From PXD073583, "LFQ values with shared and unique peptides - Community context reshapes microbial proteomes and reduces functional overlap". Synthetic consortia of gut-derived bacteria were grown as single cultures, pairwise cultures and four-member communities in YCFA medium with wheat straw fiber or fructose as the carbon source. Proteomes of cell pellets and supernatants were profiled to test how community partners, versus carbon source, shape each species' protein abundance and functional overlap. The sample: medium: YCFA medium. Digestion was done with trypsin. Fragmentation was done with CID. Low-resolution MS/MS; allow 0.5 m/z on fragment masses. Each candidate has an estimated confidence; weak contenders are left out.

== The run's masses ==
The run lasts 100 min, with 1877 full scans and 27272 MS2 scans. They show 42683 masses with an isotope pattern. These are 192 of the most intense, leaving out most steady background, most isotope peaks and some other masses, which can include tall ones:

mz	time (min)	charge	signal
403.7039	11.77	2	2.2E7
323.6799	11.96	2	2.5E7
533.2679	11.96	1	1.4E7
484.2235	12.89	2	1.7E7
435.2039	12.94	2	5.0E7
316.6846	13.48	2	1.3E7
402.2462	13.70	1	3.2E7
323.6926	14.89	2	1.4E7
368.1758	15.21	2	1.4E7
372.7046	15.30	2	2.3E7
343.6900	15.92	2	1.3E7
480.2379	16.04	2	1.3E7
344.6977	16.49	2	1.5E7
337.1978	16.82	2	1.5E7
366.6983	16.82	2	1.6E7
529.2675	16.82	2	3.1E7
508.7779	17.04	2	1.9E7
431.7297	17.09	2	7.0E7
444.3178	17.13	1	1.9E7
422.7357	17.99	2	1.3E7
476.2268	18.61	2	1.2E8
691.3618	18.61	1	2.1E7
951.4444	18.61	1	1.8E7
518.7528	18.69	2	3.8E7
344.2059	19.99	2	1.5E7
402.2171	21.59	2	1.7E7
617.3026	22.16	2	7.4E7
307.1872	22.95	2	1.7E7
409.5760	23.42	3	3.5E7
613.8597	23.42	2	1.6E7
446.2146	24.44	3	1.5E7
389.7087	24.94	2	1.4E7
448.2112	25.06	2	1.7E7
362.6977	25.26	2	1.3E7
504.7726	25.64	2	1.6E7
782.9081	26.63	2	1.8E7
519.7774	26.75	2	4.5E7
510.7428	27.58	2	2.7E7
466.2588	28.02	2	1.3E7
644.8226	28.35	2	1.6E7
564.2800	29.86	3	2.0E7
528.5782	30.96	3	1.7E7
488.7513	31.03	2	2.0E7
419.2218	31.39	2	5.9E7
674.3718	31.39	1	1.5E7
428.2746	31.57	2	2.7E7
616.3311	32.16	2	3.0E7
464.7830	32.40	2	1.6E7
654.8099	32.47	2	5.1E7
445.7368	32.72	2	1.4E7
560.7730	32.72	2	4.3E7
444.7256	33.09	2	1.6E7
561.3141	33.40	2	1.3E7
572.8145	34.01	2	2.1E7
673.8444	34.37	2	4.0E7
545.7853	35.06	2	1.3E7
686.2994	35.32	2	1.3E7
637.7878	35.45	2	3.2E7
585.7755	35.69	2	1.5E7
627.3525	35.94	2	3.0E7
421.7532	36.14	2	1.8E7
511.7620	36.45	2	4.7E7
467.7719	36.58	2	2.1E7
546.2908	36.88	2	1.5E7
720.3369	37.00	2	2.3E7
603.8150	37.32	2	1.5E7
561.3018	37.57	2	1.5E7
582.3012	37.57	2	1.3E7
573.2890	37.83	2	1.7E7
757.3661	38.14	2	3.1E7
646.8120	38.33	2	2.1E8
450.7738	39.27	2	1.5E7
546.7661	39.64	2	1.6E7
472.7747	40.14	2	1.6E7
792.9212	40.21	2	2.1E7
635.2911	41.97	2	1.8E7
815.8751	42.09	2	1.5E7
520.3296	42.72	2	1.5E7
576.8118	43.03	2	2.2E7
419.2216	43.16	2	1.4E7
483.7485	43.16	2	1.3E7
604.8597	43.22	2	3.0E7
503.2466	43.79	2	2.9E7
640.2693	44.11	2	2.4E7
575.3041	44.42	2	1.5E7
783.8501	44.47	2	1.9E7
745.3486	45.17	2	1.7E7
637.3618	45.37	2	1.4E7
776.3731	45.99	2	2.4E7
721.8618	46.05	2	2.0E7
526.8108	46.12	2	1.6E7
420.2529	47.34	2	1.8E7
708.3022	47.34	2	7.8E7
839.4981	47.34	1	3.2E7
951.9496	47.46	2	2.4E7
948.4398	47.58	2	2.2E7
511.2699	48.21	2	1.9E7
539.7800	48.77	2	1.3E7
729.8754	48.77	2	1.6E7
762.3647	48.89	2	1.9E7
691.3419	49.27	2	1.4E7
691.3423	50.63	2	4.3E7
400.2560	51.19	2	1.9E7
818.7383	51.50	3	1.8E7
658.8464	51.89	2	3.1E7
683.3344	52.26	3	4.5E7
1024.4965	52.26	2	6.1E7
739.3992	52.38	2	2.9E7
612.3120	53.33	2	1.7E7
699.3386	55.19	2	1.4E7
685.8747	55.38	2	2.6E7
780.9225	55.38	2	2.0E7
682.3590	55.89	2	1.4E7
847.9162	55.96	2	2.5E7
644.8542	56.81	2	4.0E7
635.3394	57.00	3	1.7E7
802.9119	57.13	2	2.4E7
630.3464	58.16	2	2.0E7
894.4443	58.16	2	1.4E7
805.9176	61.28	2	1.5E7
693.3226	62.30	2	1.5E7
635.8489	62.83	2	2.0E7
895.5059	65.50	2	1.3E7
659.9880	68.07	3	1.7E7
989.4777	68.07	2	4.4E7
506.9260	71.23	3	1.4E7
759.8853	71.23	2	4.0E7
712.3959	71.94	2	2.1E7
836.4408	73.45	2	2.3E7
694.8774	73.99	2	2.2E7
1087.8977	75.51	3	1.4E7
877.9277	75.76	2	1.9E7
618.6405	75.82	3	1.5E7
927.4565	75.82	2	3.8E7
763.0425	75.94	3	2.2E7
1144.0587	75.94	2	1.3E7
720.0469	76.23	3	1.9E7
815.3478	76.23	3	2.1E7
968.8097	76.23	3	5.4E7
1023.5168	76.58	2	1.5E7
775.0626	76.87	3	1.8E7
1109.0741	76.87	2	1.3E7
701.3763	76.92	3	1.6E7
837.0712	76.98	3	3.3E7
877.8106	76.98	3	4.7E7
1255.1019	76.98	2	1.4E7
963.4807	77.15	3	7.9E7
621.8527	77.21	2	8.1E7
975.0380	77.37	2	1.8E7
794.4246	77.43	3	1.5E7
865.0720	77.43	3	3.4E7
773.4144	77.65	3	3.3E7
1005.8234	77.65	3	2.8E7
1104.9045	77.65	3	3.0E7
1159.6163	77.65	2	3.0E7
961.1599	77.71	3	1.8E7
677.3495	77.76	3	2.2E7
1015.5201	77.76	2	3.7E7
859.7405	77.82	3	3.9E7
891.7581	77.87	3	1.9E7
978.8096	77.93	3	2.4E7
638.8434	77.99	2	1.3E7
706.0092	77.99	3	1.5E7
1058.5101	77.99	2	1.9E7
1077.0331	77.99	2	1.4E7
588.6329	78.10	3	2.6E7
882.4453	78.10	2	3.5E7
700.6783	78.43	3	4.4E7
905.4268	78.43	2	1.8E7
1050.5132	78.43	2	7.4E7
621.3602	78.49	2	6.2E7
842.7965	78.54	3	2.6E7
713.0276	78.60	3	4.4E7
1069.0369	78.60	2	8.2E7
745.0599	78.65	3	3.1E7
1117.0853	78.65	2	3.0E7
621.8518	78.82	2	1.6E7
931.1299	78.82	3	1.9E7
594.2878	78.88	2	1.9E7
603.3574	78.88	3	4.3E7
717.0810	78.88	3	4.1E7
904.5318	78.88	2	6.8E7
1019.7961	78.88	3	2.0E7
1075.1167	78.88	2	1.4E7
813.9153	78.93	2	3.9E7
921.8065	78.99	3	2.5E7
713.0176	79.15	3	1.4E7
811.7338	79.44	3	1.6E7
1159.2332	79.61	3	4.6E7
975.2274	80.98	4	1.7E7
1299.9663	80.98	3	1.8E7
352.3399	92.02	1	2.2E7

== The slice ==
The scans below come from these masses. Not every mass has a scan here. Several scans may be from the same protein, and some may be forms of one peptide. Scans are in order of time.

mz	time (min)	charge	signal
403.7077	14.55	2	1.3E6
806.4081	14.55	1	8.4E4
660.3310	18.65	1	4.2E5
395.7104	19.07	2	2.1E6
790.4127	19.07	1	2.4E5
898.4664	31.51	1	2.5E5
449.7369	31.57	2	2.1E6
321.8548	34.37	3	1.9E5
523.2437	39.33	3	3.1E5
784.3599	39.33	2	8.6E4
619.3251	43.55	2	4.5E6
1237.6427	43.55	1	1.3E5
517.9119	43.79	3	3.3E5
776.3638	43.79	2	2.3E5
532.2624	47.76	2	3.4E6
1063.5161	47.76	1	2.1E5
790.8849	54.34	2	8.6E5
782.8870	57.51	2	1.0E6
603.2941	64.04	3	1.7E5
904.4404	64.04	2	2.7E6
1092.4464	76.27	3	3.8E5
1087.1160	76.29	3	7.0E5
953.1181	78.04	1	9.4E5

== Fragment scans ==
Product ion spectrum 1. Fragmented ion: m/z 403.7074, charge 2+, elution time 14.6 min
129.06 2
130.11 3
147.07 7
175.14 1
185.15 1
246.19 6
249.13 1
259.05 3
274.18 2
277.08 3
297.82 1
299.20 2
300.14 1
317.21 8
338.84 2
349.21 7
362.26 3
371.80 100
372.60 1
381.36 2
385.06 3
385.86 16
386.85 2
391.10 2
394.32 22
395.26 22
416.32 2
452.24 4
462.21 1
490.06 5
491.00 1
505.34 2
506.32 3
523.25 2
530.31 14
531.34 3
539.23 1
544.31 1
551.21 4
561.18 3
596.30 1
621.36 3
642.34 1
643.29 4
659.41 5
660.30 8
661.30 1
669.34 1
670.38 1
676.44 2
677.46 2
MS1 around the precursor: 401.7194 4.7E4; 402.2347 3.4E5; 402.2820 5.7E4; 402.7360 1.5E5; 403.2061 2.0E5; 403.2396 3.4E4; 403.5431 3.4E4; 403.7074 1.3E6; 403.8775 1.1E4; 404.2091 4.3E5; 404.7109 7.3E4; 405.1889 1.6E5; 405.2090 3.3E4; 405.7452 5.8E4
Suggested sequence: M[Oxidation]ENVAVK (confidence 0.99)
Protein: Xaa-Pro aminopeptidase (SAMN02745229_03737, A0A1M6EIM7, Butyrivibrio fibrisolvens)
Peak labels:
* 130.11 = y1-NH3
* 147.07 = y1
* 246.19 = y2
* 259.05 = b2-H2O
* 277.08 = b2
* 299.20 = y3-H2O
* 317.21 = y3
* 416.32 = y4
* 490.06 = b4
* 491.00 = b4 isotope
* 530.31 = y5
* 531.34 = y5 isotope
* 561.18 = b5
* 643.29 = b6-NH3
* 659.41 = y6
* 660.30 = b6
* 661.30 = b6 isotope

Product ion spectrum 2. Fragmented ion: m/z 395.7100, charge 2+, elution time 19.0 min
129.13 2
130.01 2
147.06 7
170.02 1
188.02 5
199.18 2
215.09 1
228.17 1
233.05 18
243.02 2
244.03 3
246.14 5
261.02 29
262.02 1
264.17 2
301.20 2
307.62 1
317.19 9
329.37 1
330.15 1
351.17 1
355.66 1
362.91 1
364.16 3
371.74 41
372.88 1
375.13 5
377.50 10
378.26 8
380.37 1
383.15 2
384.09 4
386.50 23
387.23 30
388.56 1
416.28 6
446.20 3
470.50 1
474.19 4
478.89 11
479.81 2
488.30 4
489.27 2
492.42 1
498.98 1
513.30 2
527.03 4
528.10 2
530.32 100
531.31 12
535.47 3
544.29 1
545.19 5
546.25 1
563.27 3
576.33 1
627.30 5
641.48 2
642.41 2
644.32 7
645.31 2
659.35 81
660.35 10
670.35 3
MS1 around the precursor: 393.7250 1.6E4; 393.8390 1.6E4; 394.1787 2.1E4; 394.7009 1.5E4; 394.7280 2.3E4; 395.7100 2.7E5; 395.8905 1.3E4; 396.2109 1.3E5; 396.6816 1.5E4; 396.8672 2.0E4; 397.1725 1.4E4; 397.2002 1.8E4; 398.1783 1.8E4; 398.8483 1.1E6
Relative to scan 1, the neutral mass is about 15.99 Da lighter. Recurring here: that scan's y1, y2, y3, y4, y5 and y6. Shifted by that mass: that scan's b2 to 261.02, b4 to 474.19, b5 to 545.19, b6 to 644.32.
Suggested sequence: MENVAVK (confidence 0.99)
Protein: Xaa-Pro aminopeptidase (SAMN02745229_03737, A0A1M6EIM7, Butyrivibrio fibrisolvens)
Peak labels:
* 130.01 = y1-NH3
* 147.06 = y1
* 233.05 = a2
* 243.02 = b2-H2O
* 246.14 = y2
* 261.02 = b2
* 317.19 = y3
* 375.13 = b3
* 386.50 = precursor-H2O 2+
* 416.28 = y4
* 446.20 = a4
* 474.19 = b4
* 530.32 = y5
* 531.31 = y5 isotope
* 545.19 = b5
* 546.25 = b5 isotope
* 627.30 = b6-NH3
* 644.32 = b6
* 645.31 = b6 isotope
* 659.35 = y6
* 660.35 = y6 isotope

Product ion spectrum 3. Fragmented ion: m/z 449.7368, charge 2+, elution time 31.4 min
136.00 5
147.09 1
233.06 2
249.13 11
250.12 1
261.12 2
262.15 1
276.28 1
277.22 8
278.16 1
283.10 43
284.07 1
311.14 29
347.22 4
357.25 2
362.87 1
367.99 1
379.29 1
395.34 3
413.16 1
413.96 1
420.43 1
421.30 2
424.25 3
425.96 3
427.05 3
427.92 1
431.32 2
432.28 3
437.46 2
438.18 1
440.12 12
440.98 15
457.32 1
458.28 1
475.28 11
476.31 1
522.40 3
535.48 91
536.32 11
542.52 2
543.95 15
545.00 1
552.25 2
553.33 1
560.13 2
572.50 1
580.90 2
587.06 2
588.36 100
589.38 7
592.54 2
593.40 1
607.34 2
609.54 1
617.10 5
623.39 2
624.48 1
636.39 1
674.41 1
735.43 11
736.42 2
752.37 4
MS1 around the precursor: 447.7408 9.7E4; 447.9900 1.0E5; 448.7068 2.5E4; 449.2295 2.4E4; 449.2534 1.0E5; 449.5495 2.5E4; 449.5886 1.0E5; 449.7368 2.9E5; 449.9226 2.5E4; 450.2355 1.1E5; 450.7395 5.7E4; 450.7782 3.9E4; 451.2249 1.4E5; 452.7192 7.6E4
Suggested sequence: YFIQAEK (confidence 0.98)
Protein: Xaa-Pro aminopeptidase (SAMN02745229_03737, A0A1M6EIM7, Butyrivibrio fibrisolvens)
Peak labels:
* 283.10 = a2
* 311.14 = b2
* 347.22 = y3
* 424.25 = b3
* 440.98 = precursor-H2O 2+
* 475.28 = y4
* 476.31 = y4 isotope
* 588.36 = y5
* 589.38 = y5 isotope
* 735.43 = y6
* 736.42 = y6 isotope
* 752.37 = b6

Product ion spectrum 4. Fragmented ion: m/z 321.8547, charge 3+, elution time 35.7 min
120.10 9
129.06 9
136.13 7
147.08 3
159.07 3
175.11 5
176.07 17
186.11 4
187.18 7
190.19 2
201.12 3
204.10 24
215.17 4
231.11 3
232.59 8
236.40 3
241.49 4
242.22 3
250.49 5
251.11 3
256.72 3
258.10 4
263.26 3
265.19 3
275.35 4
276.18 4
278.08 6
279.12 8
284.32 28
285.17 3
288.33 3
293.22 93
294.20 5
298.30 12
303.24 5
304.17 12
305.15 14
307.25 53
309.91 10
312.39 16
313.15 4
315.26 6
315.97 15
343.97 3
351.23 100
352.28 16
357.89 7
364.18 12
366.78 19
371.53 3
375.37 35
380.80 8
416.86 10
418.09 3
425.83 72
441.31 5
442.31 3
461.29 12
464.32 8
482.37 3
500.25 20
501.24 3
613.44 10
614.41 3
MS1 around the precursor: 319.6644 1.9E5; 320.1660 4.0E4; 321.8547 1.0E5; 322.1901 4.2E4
Suggested sequence: LKEELFGK (confidence 0.99)
Protein: Xaa-Pro aminopeptidase (SAMN02745229_03737, A0A1M6EIM7, Butyrivibrio fibrisolvens)
Peak labels:
* 120.10 = imm(F)
* 129.06 = y1-H2O
* 147.08 = y1
* 176.07 = y3 2+
* 204.10 = y2
* 232.59 = y4 2+
* 242.22 = b2
* 284.32 = y7 3+
* 298.30 = b5-H2O 2+
* 307.25 = b5 2+
* 315.97 = precursor-H2O 3+
* 351.23 = y3
* 352.28 = y3 isotope
* 416.86 = y7-H2O 2+
* 425.83 = y7 2+
* 464.32 = y4
* 500.25 = b4
* 501.24 = b4 isotope
* 613.44 = b5
* 614.41 = b5 isotope

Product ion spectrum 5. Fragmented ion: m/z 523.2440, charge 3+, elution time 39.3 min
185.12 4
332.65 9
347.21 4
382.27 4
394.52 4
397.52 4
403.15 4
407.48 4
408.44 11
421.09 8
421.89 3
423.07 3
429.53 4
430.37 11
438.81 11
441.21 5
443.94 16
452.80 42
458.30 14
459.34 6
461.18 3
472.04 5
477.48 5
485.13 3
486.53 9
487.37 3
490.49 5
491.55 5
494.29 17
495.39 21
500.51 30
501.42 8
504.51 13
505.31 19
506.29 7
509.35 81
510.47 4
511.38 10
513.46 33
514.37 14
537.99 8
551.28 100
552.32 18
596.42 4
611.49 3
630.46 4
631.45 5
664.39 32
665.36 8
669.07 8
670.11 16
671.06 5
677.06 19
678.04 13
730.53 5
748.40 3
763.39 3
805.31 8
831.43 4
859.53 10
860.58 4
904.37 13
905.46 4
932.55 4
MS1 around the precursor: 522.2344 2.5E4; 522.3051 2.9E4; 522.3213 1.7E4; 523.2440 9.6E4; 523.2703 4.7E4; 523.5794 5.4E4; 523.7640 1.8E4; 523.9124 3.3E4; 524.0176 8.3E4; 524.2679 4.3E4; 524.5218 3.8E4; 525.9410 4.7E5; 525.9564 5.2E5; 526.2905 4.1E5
Suggested sequence: DNM[Oxidation]KDGQVLGFDGR (confidence 0.99)
Protein: Xaa-Pro aminopeptidase (SAMN02745229_03737, A0A1M6EIM7, Butyrivibrio fibrisolvens)
Peak labels:
* 332.65 = y6 2+
* 347.21 = y3
* 382.27 = y7 2+
* 403.15 = b7 2+
* 443.94 = b8-H2O 2+
* 452.80 = b8 2+
* 494.29 = y4
* 500.51 = b9-H2O 2+
* 505.31 = b4
* 506.29 = b4 isotope
* 509.35 = b9 2+
* 551.28 = y5
* 552.32 = y5 isotope
* 596.42 = y11 2+
* 611.49 = b11 2+
* 664.39 = y6
* 665.36 = y6 isotope
* 670.11 = y12 2+
* 763.39 = y7
* 805.31 = b7
* 904.37 = b8
* 905.46 = b8 isotope

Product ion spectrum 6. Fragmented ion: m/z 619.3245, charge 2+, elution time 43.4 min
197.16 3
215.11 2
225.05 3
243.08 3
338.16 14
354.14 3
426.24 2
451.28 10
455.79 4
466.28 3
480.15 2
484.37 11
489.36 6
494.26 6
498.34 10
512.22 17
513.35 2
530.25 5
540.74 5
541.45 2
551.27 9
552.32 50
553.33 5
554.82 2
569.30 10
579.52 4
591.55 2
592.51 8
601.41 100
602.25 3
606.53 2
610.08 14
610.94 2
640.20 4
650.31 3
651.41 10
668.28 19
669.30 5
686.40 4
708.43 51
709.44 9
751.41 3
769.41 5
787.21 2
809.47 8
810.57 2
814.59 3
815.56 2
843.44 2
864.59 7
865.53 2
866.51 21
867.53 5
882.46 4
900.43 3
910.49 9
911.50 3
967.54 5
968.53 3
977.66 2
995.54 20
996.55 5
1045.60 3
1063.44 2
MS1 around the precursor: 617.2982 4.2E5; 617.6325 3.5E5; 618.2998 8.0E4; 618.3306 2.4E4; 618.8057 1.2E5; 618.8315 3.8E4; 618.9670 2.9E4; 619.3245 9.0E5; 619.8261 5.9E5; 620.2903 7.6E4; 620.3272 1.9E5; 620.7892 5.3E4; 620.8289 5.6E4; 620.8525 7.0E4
Suggested sequence: EIEGTGVTLYR (confidence 0.99)
Protein: Xaa-Pro aminopeptidase (SAMN02745229_03737, A0A1M6EIM7, Butyrivibrio fibrisolvens)
Peak labels:
* 215.11 = a2
* 225.05 = b2-H2O
* 243.08 = b2
* 338.16 = y2
* 354.14 = b3-H2O
* 451.28 = y3
* 498.34 = y9 2+
* 512.22 = b5-H2O
* 513.35 = b5-H2O isotope
* 530.25 = b5
* 552.32 = y4
* 553.33 = y4 isotope
* 569.30 = b6-H2O
* 651.41 = y5
* 668.28 = b7-H2O
* 669.30 = b7-H2O isotope
* 686.40 = b7
* 708.43 = y6
* 709.44 = y6 isotope
* 769.41 = b8-H2O
* 809.47 = y7
* 810.57 = y7 isotope
* 866.51 = y8
* 867.53 = y8 isotope
* 882.46 = b9-H2O
* 900.43 = b9
* 995.54 = y9
* 996.55 = y9 isotope
* 1045.60 = b10-H2O
* 1063.44 = b10

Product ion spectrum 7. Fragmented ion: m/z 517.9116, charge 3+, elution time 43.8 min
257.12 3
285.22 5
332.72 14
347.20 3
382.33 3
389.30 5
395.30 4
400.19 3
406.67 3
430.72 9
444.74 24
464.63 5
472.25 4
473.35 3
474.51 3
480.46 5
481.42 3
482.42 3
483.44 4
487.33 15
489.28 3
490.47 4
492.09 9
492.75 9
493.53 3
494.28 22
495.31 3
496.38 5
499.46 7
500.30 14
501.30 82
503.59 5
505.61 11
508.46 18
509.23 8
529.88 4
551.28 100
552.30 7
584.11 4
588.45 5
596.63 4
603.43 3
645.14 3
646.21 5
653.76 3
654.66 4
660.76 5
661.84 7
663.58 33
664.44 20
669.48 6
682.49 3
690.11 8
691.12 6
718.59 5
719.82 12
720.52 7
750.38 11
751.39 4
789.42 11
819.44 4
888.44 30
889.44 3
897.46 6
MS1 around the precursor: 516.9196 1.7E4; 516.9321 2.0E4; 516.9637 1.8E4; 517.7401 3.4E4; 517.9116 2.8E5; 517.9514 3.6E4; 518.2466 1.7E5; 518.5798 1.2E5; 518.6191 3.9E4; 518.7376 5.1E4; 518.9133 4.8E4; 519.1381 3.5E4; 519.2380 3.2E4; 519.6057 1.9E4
Against scan 5, this peptide measures about 16.00 Da lighter. Shared peaks include scan 5's y3, y4, y5, y6 2+ and y7 2+. Moved by the same mass, divided by the ion's charge: scan 5's b4 to 489.28, b7 to 789.42, b7 2+ to 395.30, b8 to 888.44, b8 2+ to 444.74.
Suggested sequence: DNMKDGQVLGFDGR (confidence 0.99)
Protein: Xaa-Pro aminopeptidase (SAMN02745229_03737, A0A1M6EIM7, Butyrivibrio fibrisolvens)
Peak labels:
* 332.72 = y6 2+
* 347.20 = y3
* 382.33 = y7 2+
* 395.30 = b7 2+
* 444.74 = b8 2+
* 472.25 = b4-NH3
* 489.28 = b4
* 494.28 = y4
* 495.31 = y4 isotope
* 501.30 = b9 2+
* 529.88 = b10 2+
* 551.28 = y5
* 552.30 = y5 isotope
* 603.43 = b11 2+
* 661.84 = y12 2+
* 789.42 = b7
* 888.44 = b8
* 889.44 = b8 isotope

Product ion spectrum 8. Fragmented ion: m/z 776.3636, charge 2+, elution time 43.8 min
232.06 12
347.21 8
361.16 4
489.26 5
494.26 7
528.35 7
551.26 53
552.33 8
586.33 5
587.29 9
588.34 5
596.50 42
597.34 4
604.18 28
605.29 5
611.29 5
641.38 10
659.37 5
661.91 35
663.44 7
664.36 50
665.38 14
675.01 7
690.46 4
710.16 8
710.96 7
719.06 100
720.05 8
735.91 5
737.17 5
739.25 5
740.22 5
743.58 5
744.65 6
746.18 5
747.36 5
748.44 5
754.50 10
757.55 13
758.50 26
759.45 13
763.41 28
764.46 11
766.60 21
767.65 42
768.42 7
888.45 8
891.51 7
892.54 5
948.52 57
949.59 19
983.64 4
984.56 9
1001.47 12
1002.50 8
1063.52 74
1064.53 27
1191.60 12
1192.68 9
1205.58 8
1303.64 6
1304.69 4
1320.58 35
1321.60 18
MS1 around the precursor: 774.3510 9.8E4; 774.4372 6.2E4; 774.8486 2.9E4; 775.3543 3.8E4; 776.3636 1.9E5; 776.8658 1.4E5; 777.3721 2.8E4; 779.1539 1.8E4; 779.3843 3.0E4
The same neutral mass as scan 7, at another charge and at about the same time. Recurring here: scan 7's b4, b8, y3, y4, y5 and y12 2+.
Suggested sequence: DNMKDGQVLGFDGR (confidence 0.99)
Protein: Xaa-Pro aminopeptidase (SAMN02745229_03737, A0A1M6EIM7, Butyrivibrio fibrisolvens)
Peak labels:
* 232.06 = y2
* 347.21 = y3
* 361.16 = b3
* 489.26 = b4
* 494.26 = y4
* 551.26 = y5
* 552.33 = y5 isotope
* 586.33 = b5-H2O
* 587.29 = b5-NH3 or y11-H2O 2+
* 596.50 = y11 2+
* 604.18 = b5
* 605.29 = b5 isotope
* 661.91 = y12 2+
* 664.36 = y6
* 665.38 = y6 isotope
* 719.06 = y13 2+
* 763.41 = y7
* 764.46 = y7 isotope
* 767.65 = precursor-H2O 2+
* 888.45 = b8
* 891.51 = y8
* 892.54 = y8 isotope
* 948.52 = y9
* 949.59 = y9 isotope
* 1001.47 = b9
* 1002.50 = b9 isotope
* 1063.52 = y10
* 1064.53 = y10 isotope
* 1191.60 = y11
* 1192.68 = y11 isotope
* 1205.58 = b11
* 1303.64 = b12-NH3
* 1320.58 = b12
* 1321.60 = b12 isotope

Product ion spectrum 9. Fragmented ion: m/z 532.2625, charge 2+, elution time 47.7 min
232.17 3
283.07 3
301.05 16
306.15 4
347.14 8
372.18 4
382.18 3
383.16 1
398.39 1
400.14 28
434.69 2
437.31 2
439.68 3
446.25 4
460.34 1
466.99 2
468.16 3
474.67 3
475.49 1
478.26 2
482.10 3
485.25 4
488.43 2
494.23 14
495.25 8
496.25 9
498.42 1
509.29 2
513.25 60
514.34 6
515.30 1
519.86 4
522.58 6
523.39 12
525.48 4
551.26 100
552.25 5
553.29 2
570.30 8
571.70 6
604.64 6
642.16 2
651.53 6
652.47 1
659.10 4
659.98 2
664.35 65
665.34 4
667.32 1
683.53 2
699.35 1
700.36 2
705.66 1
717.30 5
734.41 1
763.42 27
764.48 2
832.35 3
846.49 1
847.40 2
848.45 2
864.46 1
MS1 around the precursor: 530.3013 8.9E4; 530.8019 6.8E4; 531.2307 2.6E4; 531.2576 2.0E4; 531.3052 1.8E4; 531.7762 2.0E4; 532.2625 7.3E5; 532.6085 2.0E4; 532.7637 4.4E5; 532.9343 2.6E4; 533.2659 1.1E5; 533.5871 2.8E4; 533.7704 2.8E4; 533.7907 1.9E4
Relative to scan 8, the neutral mass is about 488.20 Da lighter. Shared peaks include that scan's y2, y3, y4, y5, y6 and y7. Shifted by that mass: that scan's b8 to 400.14 (b4 here), b9 to 513.25 (b5 here), b11 to 717.30 (b7 here), b12 to 832.35 (b8 here).
Suggested sequence: DGQVLGFDGR (confidence 0.99)
Protein: Xaa-Pro aminopeptidase (SAMN02745229_03737, A0A1M6EIM7, Butyrivibrio fibrisolvens)
Peak labels:
* 232.17 = y2
* 283.07 = b3-H2O
* 301.05 = b3
* 347.14 = y3
* 372.18 = a4
* 400.14 = b4
* 446.25 = y8 2+
* 485.25 = a5
* 494.23 = y4
* 496.25 = b5-NH3
* 513.25 = b5
* 514.34 = b5 isotope
* 523.39 = precursor-H2O 2+
* 551.26 = y5
* 570.30 = b6
* 664.35 = y6
* 665.34 = y6 isotope
* 717.30 = b7
* 763.42 = y7
* 764.48 = y7 isotope
* 832.35 = b8

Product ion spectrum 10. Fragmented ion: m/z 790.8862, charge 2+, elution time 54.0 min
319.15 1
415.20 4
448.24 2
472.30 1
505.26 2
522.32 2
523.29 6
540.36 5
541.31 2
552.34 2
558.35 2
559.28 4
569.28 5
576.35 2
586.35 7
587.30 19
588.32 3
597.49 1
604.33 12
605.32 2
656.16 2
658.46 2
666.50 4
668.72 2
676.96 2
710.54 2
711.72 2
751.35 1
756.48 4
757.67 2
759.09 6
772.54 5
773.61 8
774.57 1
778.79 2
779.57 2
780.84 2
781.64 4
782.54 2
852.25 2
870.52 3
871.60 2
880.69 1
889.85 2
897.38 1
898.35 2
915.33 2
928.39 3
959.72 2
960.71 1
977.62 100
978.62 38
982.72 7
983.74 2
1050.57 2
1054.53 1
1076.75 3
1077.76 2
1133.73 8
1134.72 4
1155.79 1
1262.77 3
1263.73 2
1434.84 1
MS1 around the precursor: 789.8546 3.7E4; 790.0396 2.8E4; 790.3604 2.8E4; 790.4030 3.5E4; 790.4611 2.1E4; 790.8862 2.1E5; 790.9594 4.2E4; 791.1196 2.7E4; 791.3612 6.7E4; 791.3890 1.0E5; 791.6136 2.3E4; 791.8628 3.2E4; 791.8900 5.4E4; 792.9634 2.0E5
Suggested sequence: M[Oxidation]GNEGVPTLNEYLK (confidence 0.99)
Protein: Xaa-Pro aminopeptidase (SAMN02745229_03737, A0A1M6EIM7, Butyrivibrio fibrisolvens)
Peak labels:
* 448.24 = b4
* 558.35 = y10-H2O 2+
* 576.35 = a6
* 586.35 = b6-H2O
* 587.30 = b6-NH3
* 588.32 = b6-NH3 isotope
* 604.33 = b6
* 605.32 = b6 isotope
* 666.50 = y5
* 779.57 = y6
* 977.62 = y8
* 978.62 = y8 isotope
* 1076.75 = y9
* 1077.76 = y9 isotope
* 1133.73 = y10
* 1134.72 = y10 isotope
* 1262.77 = y11
* 1263.73 = y11 isotope

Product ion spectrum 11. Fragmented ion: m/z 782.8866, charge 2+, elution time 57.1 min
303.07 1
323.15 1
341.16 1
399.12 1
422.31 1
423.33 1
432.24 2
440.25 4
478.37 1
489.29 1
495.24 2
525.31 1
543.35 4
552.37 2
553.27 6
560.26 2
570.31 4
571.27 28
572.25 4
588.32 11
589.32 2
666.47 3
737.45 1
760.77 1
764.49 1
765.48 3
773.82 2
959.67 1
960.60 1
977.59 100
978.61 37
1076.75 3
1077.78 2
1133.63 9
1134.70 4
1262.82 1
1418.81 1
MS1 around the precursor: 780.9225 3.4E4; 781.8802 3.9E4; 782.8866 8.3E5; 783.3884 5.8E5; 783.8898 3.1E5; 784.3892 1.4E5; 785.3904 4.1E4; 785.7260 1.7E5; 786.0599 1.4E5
Against scan 10, this peptide measures about 16.00 Da lighter. Recurring here: that scan's y5, y8, y9 and y10. Moved by the same mass: scan 10's b4 to 432.24, b6 to 588.32.
Suggested sequence: MGNEGVPTLNEYLK (confidence 0.99)
Protein: Xaa-Pro aminopeptidase (SAMN02745229_03737, A0A1M6EIM7, Butyrivibrio fibrisolvens)
Peak labels:
* 423.33 = y3
* 432.24 = b4
* 552.37 = y4
* 570.31 = b6-H2O
* 571.27 = b6-NH3
* 572.25 = b6-NH3 isotope
* 588.32 = b6
* 589.32 = b6 isotope
* 666.47 = y5
* 977.59 = y8
* 978.61 = y8 isotope
* 1076.75 = y9
* 1077.78 = y9 isotope
* 1133.63 = y10
* 1134.70 = y10 isotope

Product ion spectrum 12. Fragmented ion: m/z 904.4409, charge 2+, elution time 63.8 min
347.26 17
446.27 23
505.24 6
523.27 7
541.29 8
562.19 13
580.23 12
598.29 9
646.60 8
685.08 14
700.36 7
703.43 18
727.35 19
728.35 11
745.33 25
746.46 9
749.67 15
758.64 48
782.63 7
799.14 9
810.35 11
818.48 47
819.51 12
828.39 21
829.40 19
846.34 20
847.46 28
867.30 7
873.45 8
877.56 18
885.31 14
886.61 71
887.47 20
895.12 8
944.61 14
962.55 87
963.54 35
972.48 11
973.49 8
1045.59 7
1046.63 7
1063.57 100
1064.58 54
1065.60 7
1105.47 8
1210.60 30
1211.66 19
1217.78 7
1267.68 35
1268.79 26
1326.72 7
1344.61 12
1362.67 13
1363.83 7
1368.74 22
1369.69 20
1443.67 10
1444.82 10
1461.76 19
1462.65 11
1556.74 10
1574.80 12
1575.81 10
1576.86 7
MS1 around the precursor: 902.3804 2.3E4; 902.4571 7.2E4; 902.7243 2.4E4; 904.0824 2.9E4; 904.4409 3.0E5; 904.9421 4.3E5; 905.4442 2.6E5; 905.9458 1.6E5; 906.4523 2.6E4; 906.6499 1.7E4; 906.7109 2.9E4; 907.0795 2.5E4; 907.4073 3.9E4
Suggested sequence: EYFTGFTGSN[Deamidated]GTVVISK (confidence 0.99)
Protein: Xaa-Pro aminopeptidase (SAMN02745229_03737, A0A1M6EIM7, Butyrivibrio fibrisolvens)
Peak labels:
* 347.26 = y3
* 446.27 = y4
* 523.27 = b4-H2O
* 541.29 = b4
* 580.23 = b5-H2O
* 598.29 = b5
* 685.08 = y14 2+
* 703.43 = y7
* 727.35 = b6-H2O
* 728.35 = b6-H2O isotope
* 745.33 = b6
* 746.46 = b6 isotope
* 758.64 = y15 2+
* 818.48 = y8
* 819.51 = y8 isotope
* 828.39 = b7-H2O
* 846.34 = b7
* 885.31 = b8-H2O
* 962.55 = y10
* 963.54 = y10 isotope
* 972.48 = b9-H2O
* 973.49 = b9-H2O isotope
* 1045.59 = y11-H2O
* 1063.57 = y11
* 1064.58 = y11 isotope
* 1105.47 = b10
* 1210.60 = y12
* 1211.66 = y12 isotope
* 1267.68 = y13
* 1268.79 = y13 isotope
* 1344.61 = b13-H2O
* 1362.67 = b13
* 1363.83 = b13 isotope
* 1368.74 = y14
* 1369.69 = y14 isotope
* 1443.67 = b14-H2O
* 1461.76 = b14
* 1462.65 = b14 isotope
* 1556.74 = b15-H2O
* 1574.80 = b15
* 1575.81 = b15 isotope

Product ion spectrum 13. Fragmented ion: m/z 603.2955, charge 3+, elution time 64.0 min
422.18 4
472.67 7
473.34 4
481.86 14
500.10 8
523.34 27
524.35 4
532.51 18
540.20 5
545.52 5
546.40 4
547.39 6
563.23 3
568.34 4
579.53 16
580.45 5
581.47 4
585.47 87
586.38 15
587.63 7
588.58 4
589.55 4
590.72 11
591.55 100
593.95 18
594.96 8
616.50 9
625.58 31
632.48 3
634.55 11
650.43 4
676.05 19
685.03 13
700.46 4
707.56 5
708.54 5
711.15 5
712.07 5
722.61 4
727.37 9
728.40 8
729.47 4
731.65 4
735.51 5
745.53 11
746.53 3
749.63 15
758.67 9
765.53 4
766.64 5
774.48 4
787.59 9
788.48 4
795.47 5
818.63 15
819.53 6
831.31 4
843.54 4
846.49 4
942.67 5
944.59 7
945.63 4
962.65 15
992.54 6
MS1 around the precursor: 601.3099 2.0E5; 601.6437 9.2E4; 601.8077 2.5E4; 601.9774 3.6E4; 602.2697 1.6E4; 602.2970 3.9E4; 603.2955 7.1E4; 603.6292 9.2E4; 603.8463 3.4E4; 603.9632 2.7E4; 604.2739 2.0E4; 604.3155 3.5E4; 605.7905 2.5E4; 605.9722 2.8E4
The same neutral mass as scan 12, at another charge and at about the same time. The peaks in common include scan 12's b6, b7, y8, y10, y14 2+ and y15 2+.
Suggested sequence: EYFTGFTGSN[Deamidated]GTVVISK (confidence 0.80); or another sequence or form (confidence 0.20)
Protein: Xaa-Pro aminopeptidase (SAMN02745229_03737, A0A1M6EIM7, Butyrivibrio fibrisolvens), if the peptide is right
Peak labels:
* 481.86 = y10 2+
* 523.34 = b4-H2O or y11-H2O 2+
* 532.51 = y11 2+
* 545.52 = y5
* 625.58 = y13-H2O 2+
* 634.55 = y13 2+
* 676.05 = y14-H2O 2+
* 685.03 = y14 2+
* 727.37 = b6-H2O
* 745.53 = b6
* 746.53 = b6 isotope
* 749.63 = y15-H2O 2+
* 758.67 = y15 2+
* 818.63 = y8
* 819.53 = y8 isotope
* 846.49 = b7
* 962.65 = y10

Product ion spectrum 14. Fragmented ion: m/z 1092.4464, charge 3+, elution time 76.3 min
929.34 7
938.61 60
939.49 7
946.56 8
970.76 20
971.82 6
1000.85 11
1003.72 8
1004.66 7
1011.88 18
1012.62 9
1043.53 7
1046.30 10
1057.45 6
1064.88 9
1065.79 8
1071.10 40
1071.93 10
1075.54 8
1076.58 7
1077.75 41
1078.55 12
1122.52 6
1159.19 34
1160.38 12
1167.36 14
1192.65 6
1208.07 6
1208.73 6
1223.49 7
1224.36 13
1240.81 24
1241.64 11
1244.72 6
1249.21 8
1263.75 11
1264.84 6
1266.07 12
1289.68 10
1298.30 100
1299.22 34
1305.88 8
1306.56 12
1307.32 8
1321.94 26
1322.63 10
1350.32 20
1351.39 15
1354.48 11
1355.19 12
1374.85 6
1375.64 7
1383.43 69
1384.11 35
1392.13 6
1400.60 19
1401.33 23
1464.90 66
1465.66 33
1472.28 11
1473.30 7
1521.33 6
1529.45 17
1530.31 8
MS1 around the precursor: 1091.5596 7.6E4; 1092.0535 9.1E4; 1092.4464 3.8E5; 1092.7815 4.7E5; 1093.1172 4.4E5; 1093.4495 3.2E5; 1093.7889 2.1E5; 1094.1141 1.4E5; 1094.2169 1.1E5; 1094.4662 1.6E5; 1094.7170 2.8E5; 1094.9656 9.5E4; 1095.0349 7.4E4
Suggested sequence: M[Oxidation]AEYGIDYYMM[Oxidation]PTSDFHNSEYAADFFK (confidence 0.75); or M[Oxidation]AEYGIDYYM[Oxidation]MPTSDFHNSEYAADFFK (confidence 0.25)
The doubt is over which residue is modified.
Protein: Xaa-Pro aminopeptidase (SAMN02745229_03737, A0A1M6EIM7, Butyrivibrio fibrisolvens)
Peak labels under the best match:
* 938.61 = y16 2+
* 1011.88 = y17 2+
* 1077.75 = y18 2+ or y9
* 1122.52 = b9
* 1159.19 = y19 2+
* 1208.07 = b20 2+
* 1240.81 = y20 2+
* 1289.68 = b21 2+
* 1298.30 = y21 2+
* 1354.48 = y22 2+
* 1383.43 = y23 2+
* 1400.60 = b11
* 1464.90 = y24 2+
* 1529.45 = y25 2+

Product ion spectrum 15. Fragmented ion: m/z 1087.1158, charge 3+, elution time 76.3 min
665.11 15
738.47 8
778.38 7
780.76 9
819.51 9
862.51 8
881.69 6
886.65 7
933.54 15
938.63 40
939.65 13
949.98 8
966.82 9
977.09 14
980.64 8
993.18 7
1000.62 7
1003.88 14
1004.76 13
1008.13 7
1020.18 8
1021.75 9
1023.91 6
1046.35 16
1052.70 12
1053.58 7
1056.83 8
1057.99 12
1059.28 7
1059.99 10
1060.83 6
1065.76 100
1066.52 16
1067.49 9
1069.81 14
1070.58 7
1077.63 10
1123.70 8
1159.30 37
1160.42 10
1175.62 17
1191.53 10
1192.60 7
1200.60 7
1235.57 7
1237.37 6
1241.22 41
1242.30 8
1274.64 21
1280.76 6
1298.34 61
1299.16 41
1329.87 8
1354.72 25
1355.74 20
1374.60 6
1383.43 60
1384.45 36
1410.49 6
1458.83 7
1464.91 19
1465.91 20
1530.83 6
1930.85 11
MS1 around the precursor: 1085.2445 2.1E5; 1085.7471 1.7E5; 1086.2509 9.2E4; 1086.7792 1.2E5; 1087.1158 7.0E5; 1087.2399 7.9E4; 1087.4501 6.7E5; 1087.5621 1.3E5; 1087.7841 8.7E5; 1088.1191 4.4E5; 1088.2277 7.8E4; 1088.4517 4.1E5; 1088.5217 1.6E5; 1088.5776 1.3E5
Suggested sequence: MAEYGIDYYM[Oxidation]MPTSDFHNSEYAADFFK (confidence 0.80); or MAEYGIDYYMM[Oxidation]PTSDFHNSEYAADFFK (confidence 0.10)
The doubt is over which residue is modified.
Protein: Xaa-Pro aminopeptidase (SAMN02745229_03737, A0A1M6EIM7, Butyrivibrio fibrisolvens)
Peak labels under the best match:
* 665.11 = b6 or y11 2+
* 738.47 = y12 2+
* 938.63 = y16 2+
* 966.82 = b16 2+
* 977.09 = y24 3+
* 1003.88 = y17 2+
* 1077.63 = y9 or y18 2+
* 1159.30 = y19 2+
* 1191.53 = y10
* 1192.60 = y10 isotope
* 1235.57 = b10-H2O
* 1298.34 = y21 2+
* 1354.72 = y22 2+
* 1383.43 = y23 2+
* 1464.91 = y24 2+

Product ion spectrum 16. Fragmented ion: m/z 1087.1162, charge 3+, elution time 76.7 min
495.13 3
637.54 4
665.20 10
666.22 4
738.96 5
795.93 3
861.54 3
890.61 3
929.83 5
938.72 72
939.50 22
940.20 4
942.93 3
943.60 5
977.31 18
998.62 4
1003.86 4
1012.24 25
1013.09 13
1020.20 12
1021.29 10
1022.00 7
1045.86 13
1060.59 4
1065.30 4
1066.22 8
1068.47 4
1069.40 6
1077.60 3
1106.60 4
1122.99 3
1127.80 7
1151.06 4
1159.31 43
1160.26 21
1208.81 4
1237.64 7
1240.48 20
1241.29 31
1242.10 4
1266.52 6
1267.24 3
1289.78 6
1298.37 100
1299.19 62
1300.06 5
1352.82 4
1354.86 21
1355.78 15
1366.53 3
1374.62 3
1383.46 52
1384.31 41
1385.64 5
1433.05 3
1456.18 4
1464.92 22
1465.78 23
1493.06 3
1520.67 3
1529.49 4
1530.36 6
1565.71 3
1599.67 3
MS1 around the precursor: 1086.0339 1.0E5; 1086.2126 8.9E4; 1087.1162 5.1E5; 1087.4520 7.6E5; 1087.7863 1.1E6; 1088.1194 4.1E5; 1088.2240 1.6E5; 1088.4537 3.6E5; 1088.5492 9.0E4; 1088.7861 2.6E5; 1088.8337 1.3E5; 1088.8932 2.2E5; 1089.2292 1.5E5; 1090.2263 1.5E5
Suggested sequence: MAEYGIDYYMM[Oxidation]PTSDFHNSEYAADFFK (confidence 0.70); or MAEYGIDYYM[Oxidation]MPTSDFHNSEYAADFFK (confidence 0.25)
The doubt is over which residue is modified.
Protein: Xaa-Pro aminopeptidase (SAMN02745229_03737, A0A1M6EIM7, Butyrivibrio fibrisolvens)
Peak labels under the best match:
* 495.13 = b4
* 665.20 = b6
* 666.22 = b6 isotope
* 795.93 = y13 2+
* 938.72 = y16 2+
* 1012.24 = y17 2+
* 1159.31 = y19 2+
* 1240.48 = y20 2+
* 1298.37 = y21 2+
* 1354.86 = y22 2+
* 1366.53 = b11-H2O
* 1383.46 = y23 2+
* 1464.92 = y24 2+

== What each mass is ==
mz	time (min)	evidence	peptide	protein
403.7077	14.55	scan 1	M[Oxidation]ENVAVK	Xaa-Pro aminopeptidase (A0A1M6EIM7)
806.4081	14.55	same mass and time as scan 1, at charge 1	M[Oxidation]ENVAVK	Xaa-Pro aminopeptidase (A0A1M6EIM7)
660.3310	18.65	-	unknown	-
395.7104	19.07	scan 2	MENVAVK	Xaa-Pro aminopeptidase (A0A1M6EIM7)
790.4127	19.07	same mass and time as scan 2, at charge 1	MENVAVK	Xaa-Pro aminopeptidase (A0A1M6EIM7)
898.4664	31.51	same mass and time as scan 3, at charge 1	YFIQAEK	Xaa-Pro aminopeptidase (A0A1M6EIM7)
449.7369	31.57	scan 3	YFIQAEK	Xaa-Pro aminopeptidase (A0A1M6EIM7)
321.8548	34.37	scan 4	LKEELFGK	Xaa-Pro aminopeptidase (A0A1M6EIM7)
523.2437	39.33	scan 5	DNM[Oxidation]KDGQVLGFDGR	Xaa-Pro aminopeptidase (A0A1M6EIM7)
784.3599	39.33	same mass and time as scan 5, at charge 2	DNM[Oxidation]KDGQVLGFDGR	Xaa-Pro aminopeptidase (A0A1M6EIM7)
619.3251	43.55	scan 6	EIEGTGVTLYR	Xaa-Pro aminopeptidase (A0A1M6EIM7)
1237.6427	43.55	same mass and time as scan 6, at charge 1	EIEGTGVTLYR	Xaa-Pro aminopeptidase (A0A1M6EIM7)
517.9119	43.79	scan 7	DNMKDGQVLGFDGR	Xaa-Pro aminopeptidase (A0A1M6EIM7)
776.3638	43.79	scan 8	DNMKDGQVLGFDGR	Xaa-Pro aminopeptidase (A0A1M6EIM7)
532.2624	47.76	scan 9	DGQVLGFDGR	Xaa-Pro aminopeptidase (A0A1M6EIM7)
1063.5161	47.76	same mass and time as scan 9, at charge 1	DGQVLGFDGR	Xaa-Pro aminopeptidase (A0A1M6EIM7)
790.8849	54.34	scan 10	M[Oxidation]GNEGVPTLNEYLK	Xaa-Pro aminopeptidase (A0A1M6EIM7)
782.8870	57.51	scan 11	MGNEGVPTLNEYLK	Xaa-Pro aminopeptidase (A0A1M6EIM7)
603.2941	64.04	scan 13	EYFTGFTGSN[Deamidated]GTVVISK (uncertain)	Xaa-Pro aminopeptidase (A0A1M6EIM7), if the peptide is right
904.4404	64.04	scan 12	EYFTGFTGSN[Deamidated]GTVVISK	Xaa-Pro aminopeptidase (A0A1M6EIM7)
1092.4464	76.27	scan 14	M[Oxidation]AEYGIDYYMM[Oxidation]PTSDFHNSEYAADFFK (site uncertain)	Xaa-Pro aminopeptidase (A0A1M6EIM7)
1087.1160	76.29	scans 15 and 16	MAEYGIDYYM[Oxidation]MPTSDFHNSEYAADFFK (site uncertain)	Xaa-Pro aminopeptidase (A0A1M6EIM7)
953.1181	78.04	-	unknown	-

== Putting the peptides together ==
- Scans 1, 2, 3, 4, 5, 6, 7, 8, 9, 10, 11, 12, 14, 15 and 16: 9 peptides of Xaa-Pro aminopeptidase (SAMN02745229_03737, A0A1M6EIM7, Butyrivibrio fibrisolvens). These scans cover residues 14-20, 30-56, 59-75, 86-131 and 177-184 of its 618 residues. Scan 13 may belong here too.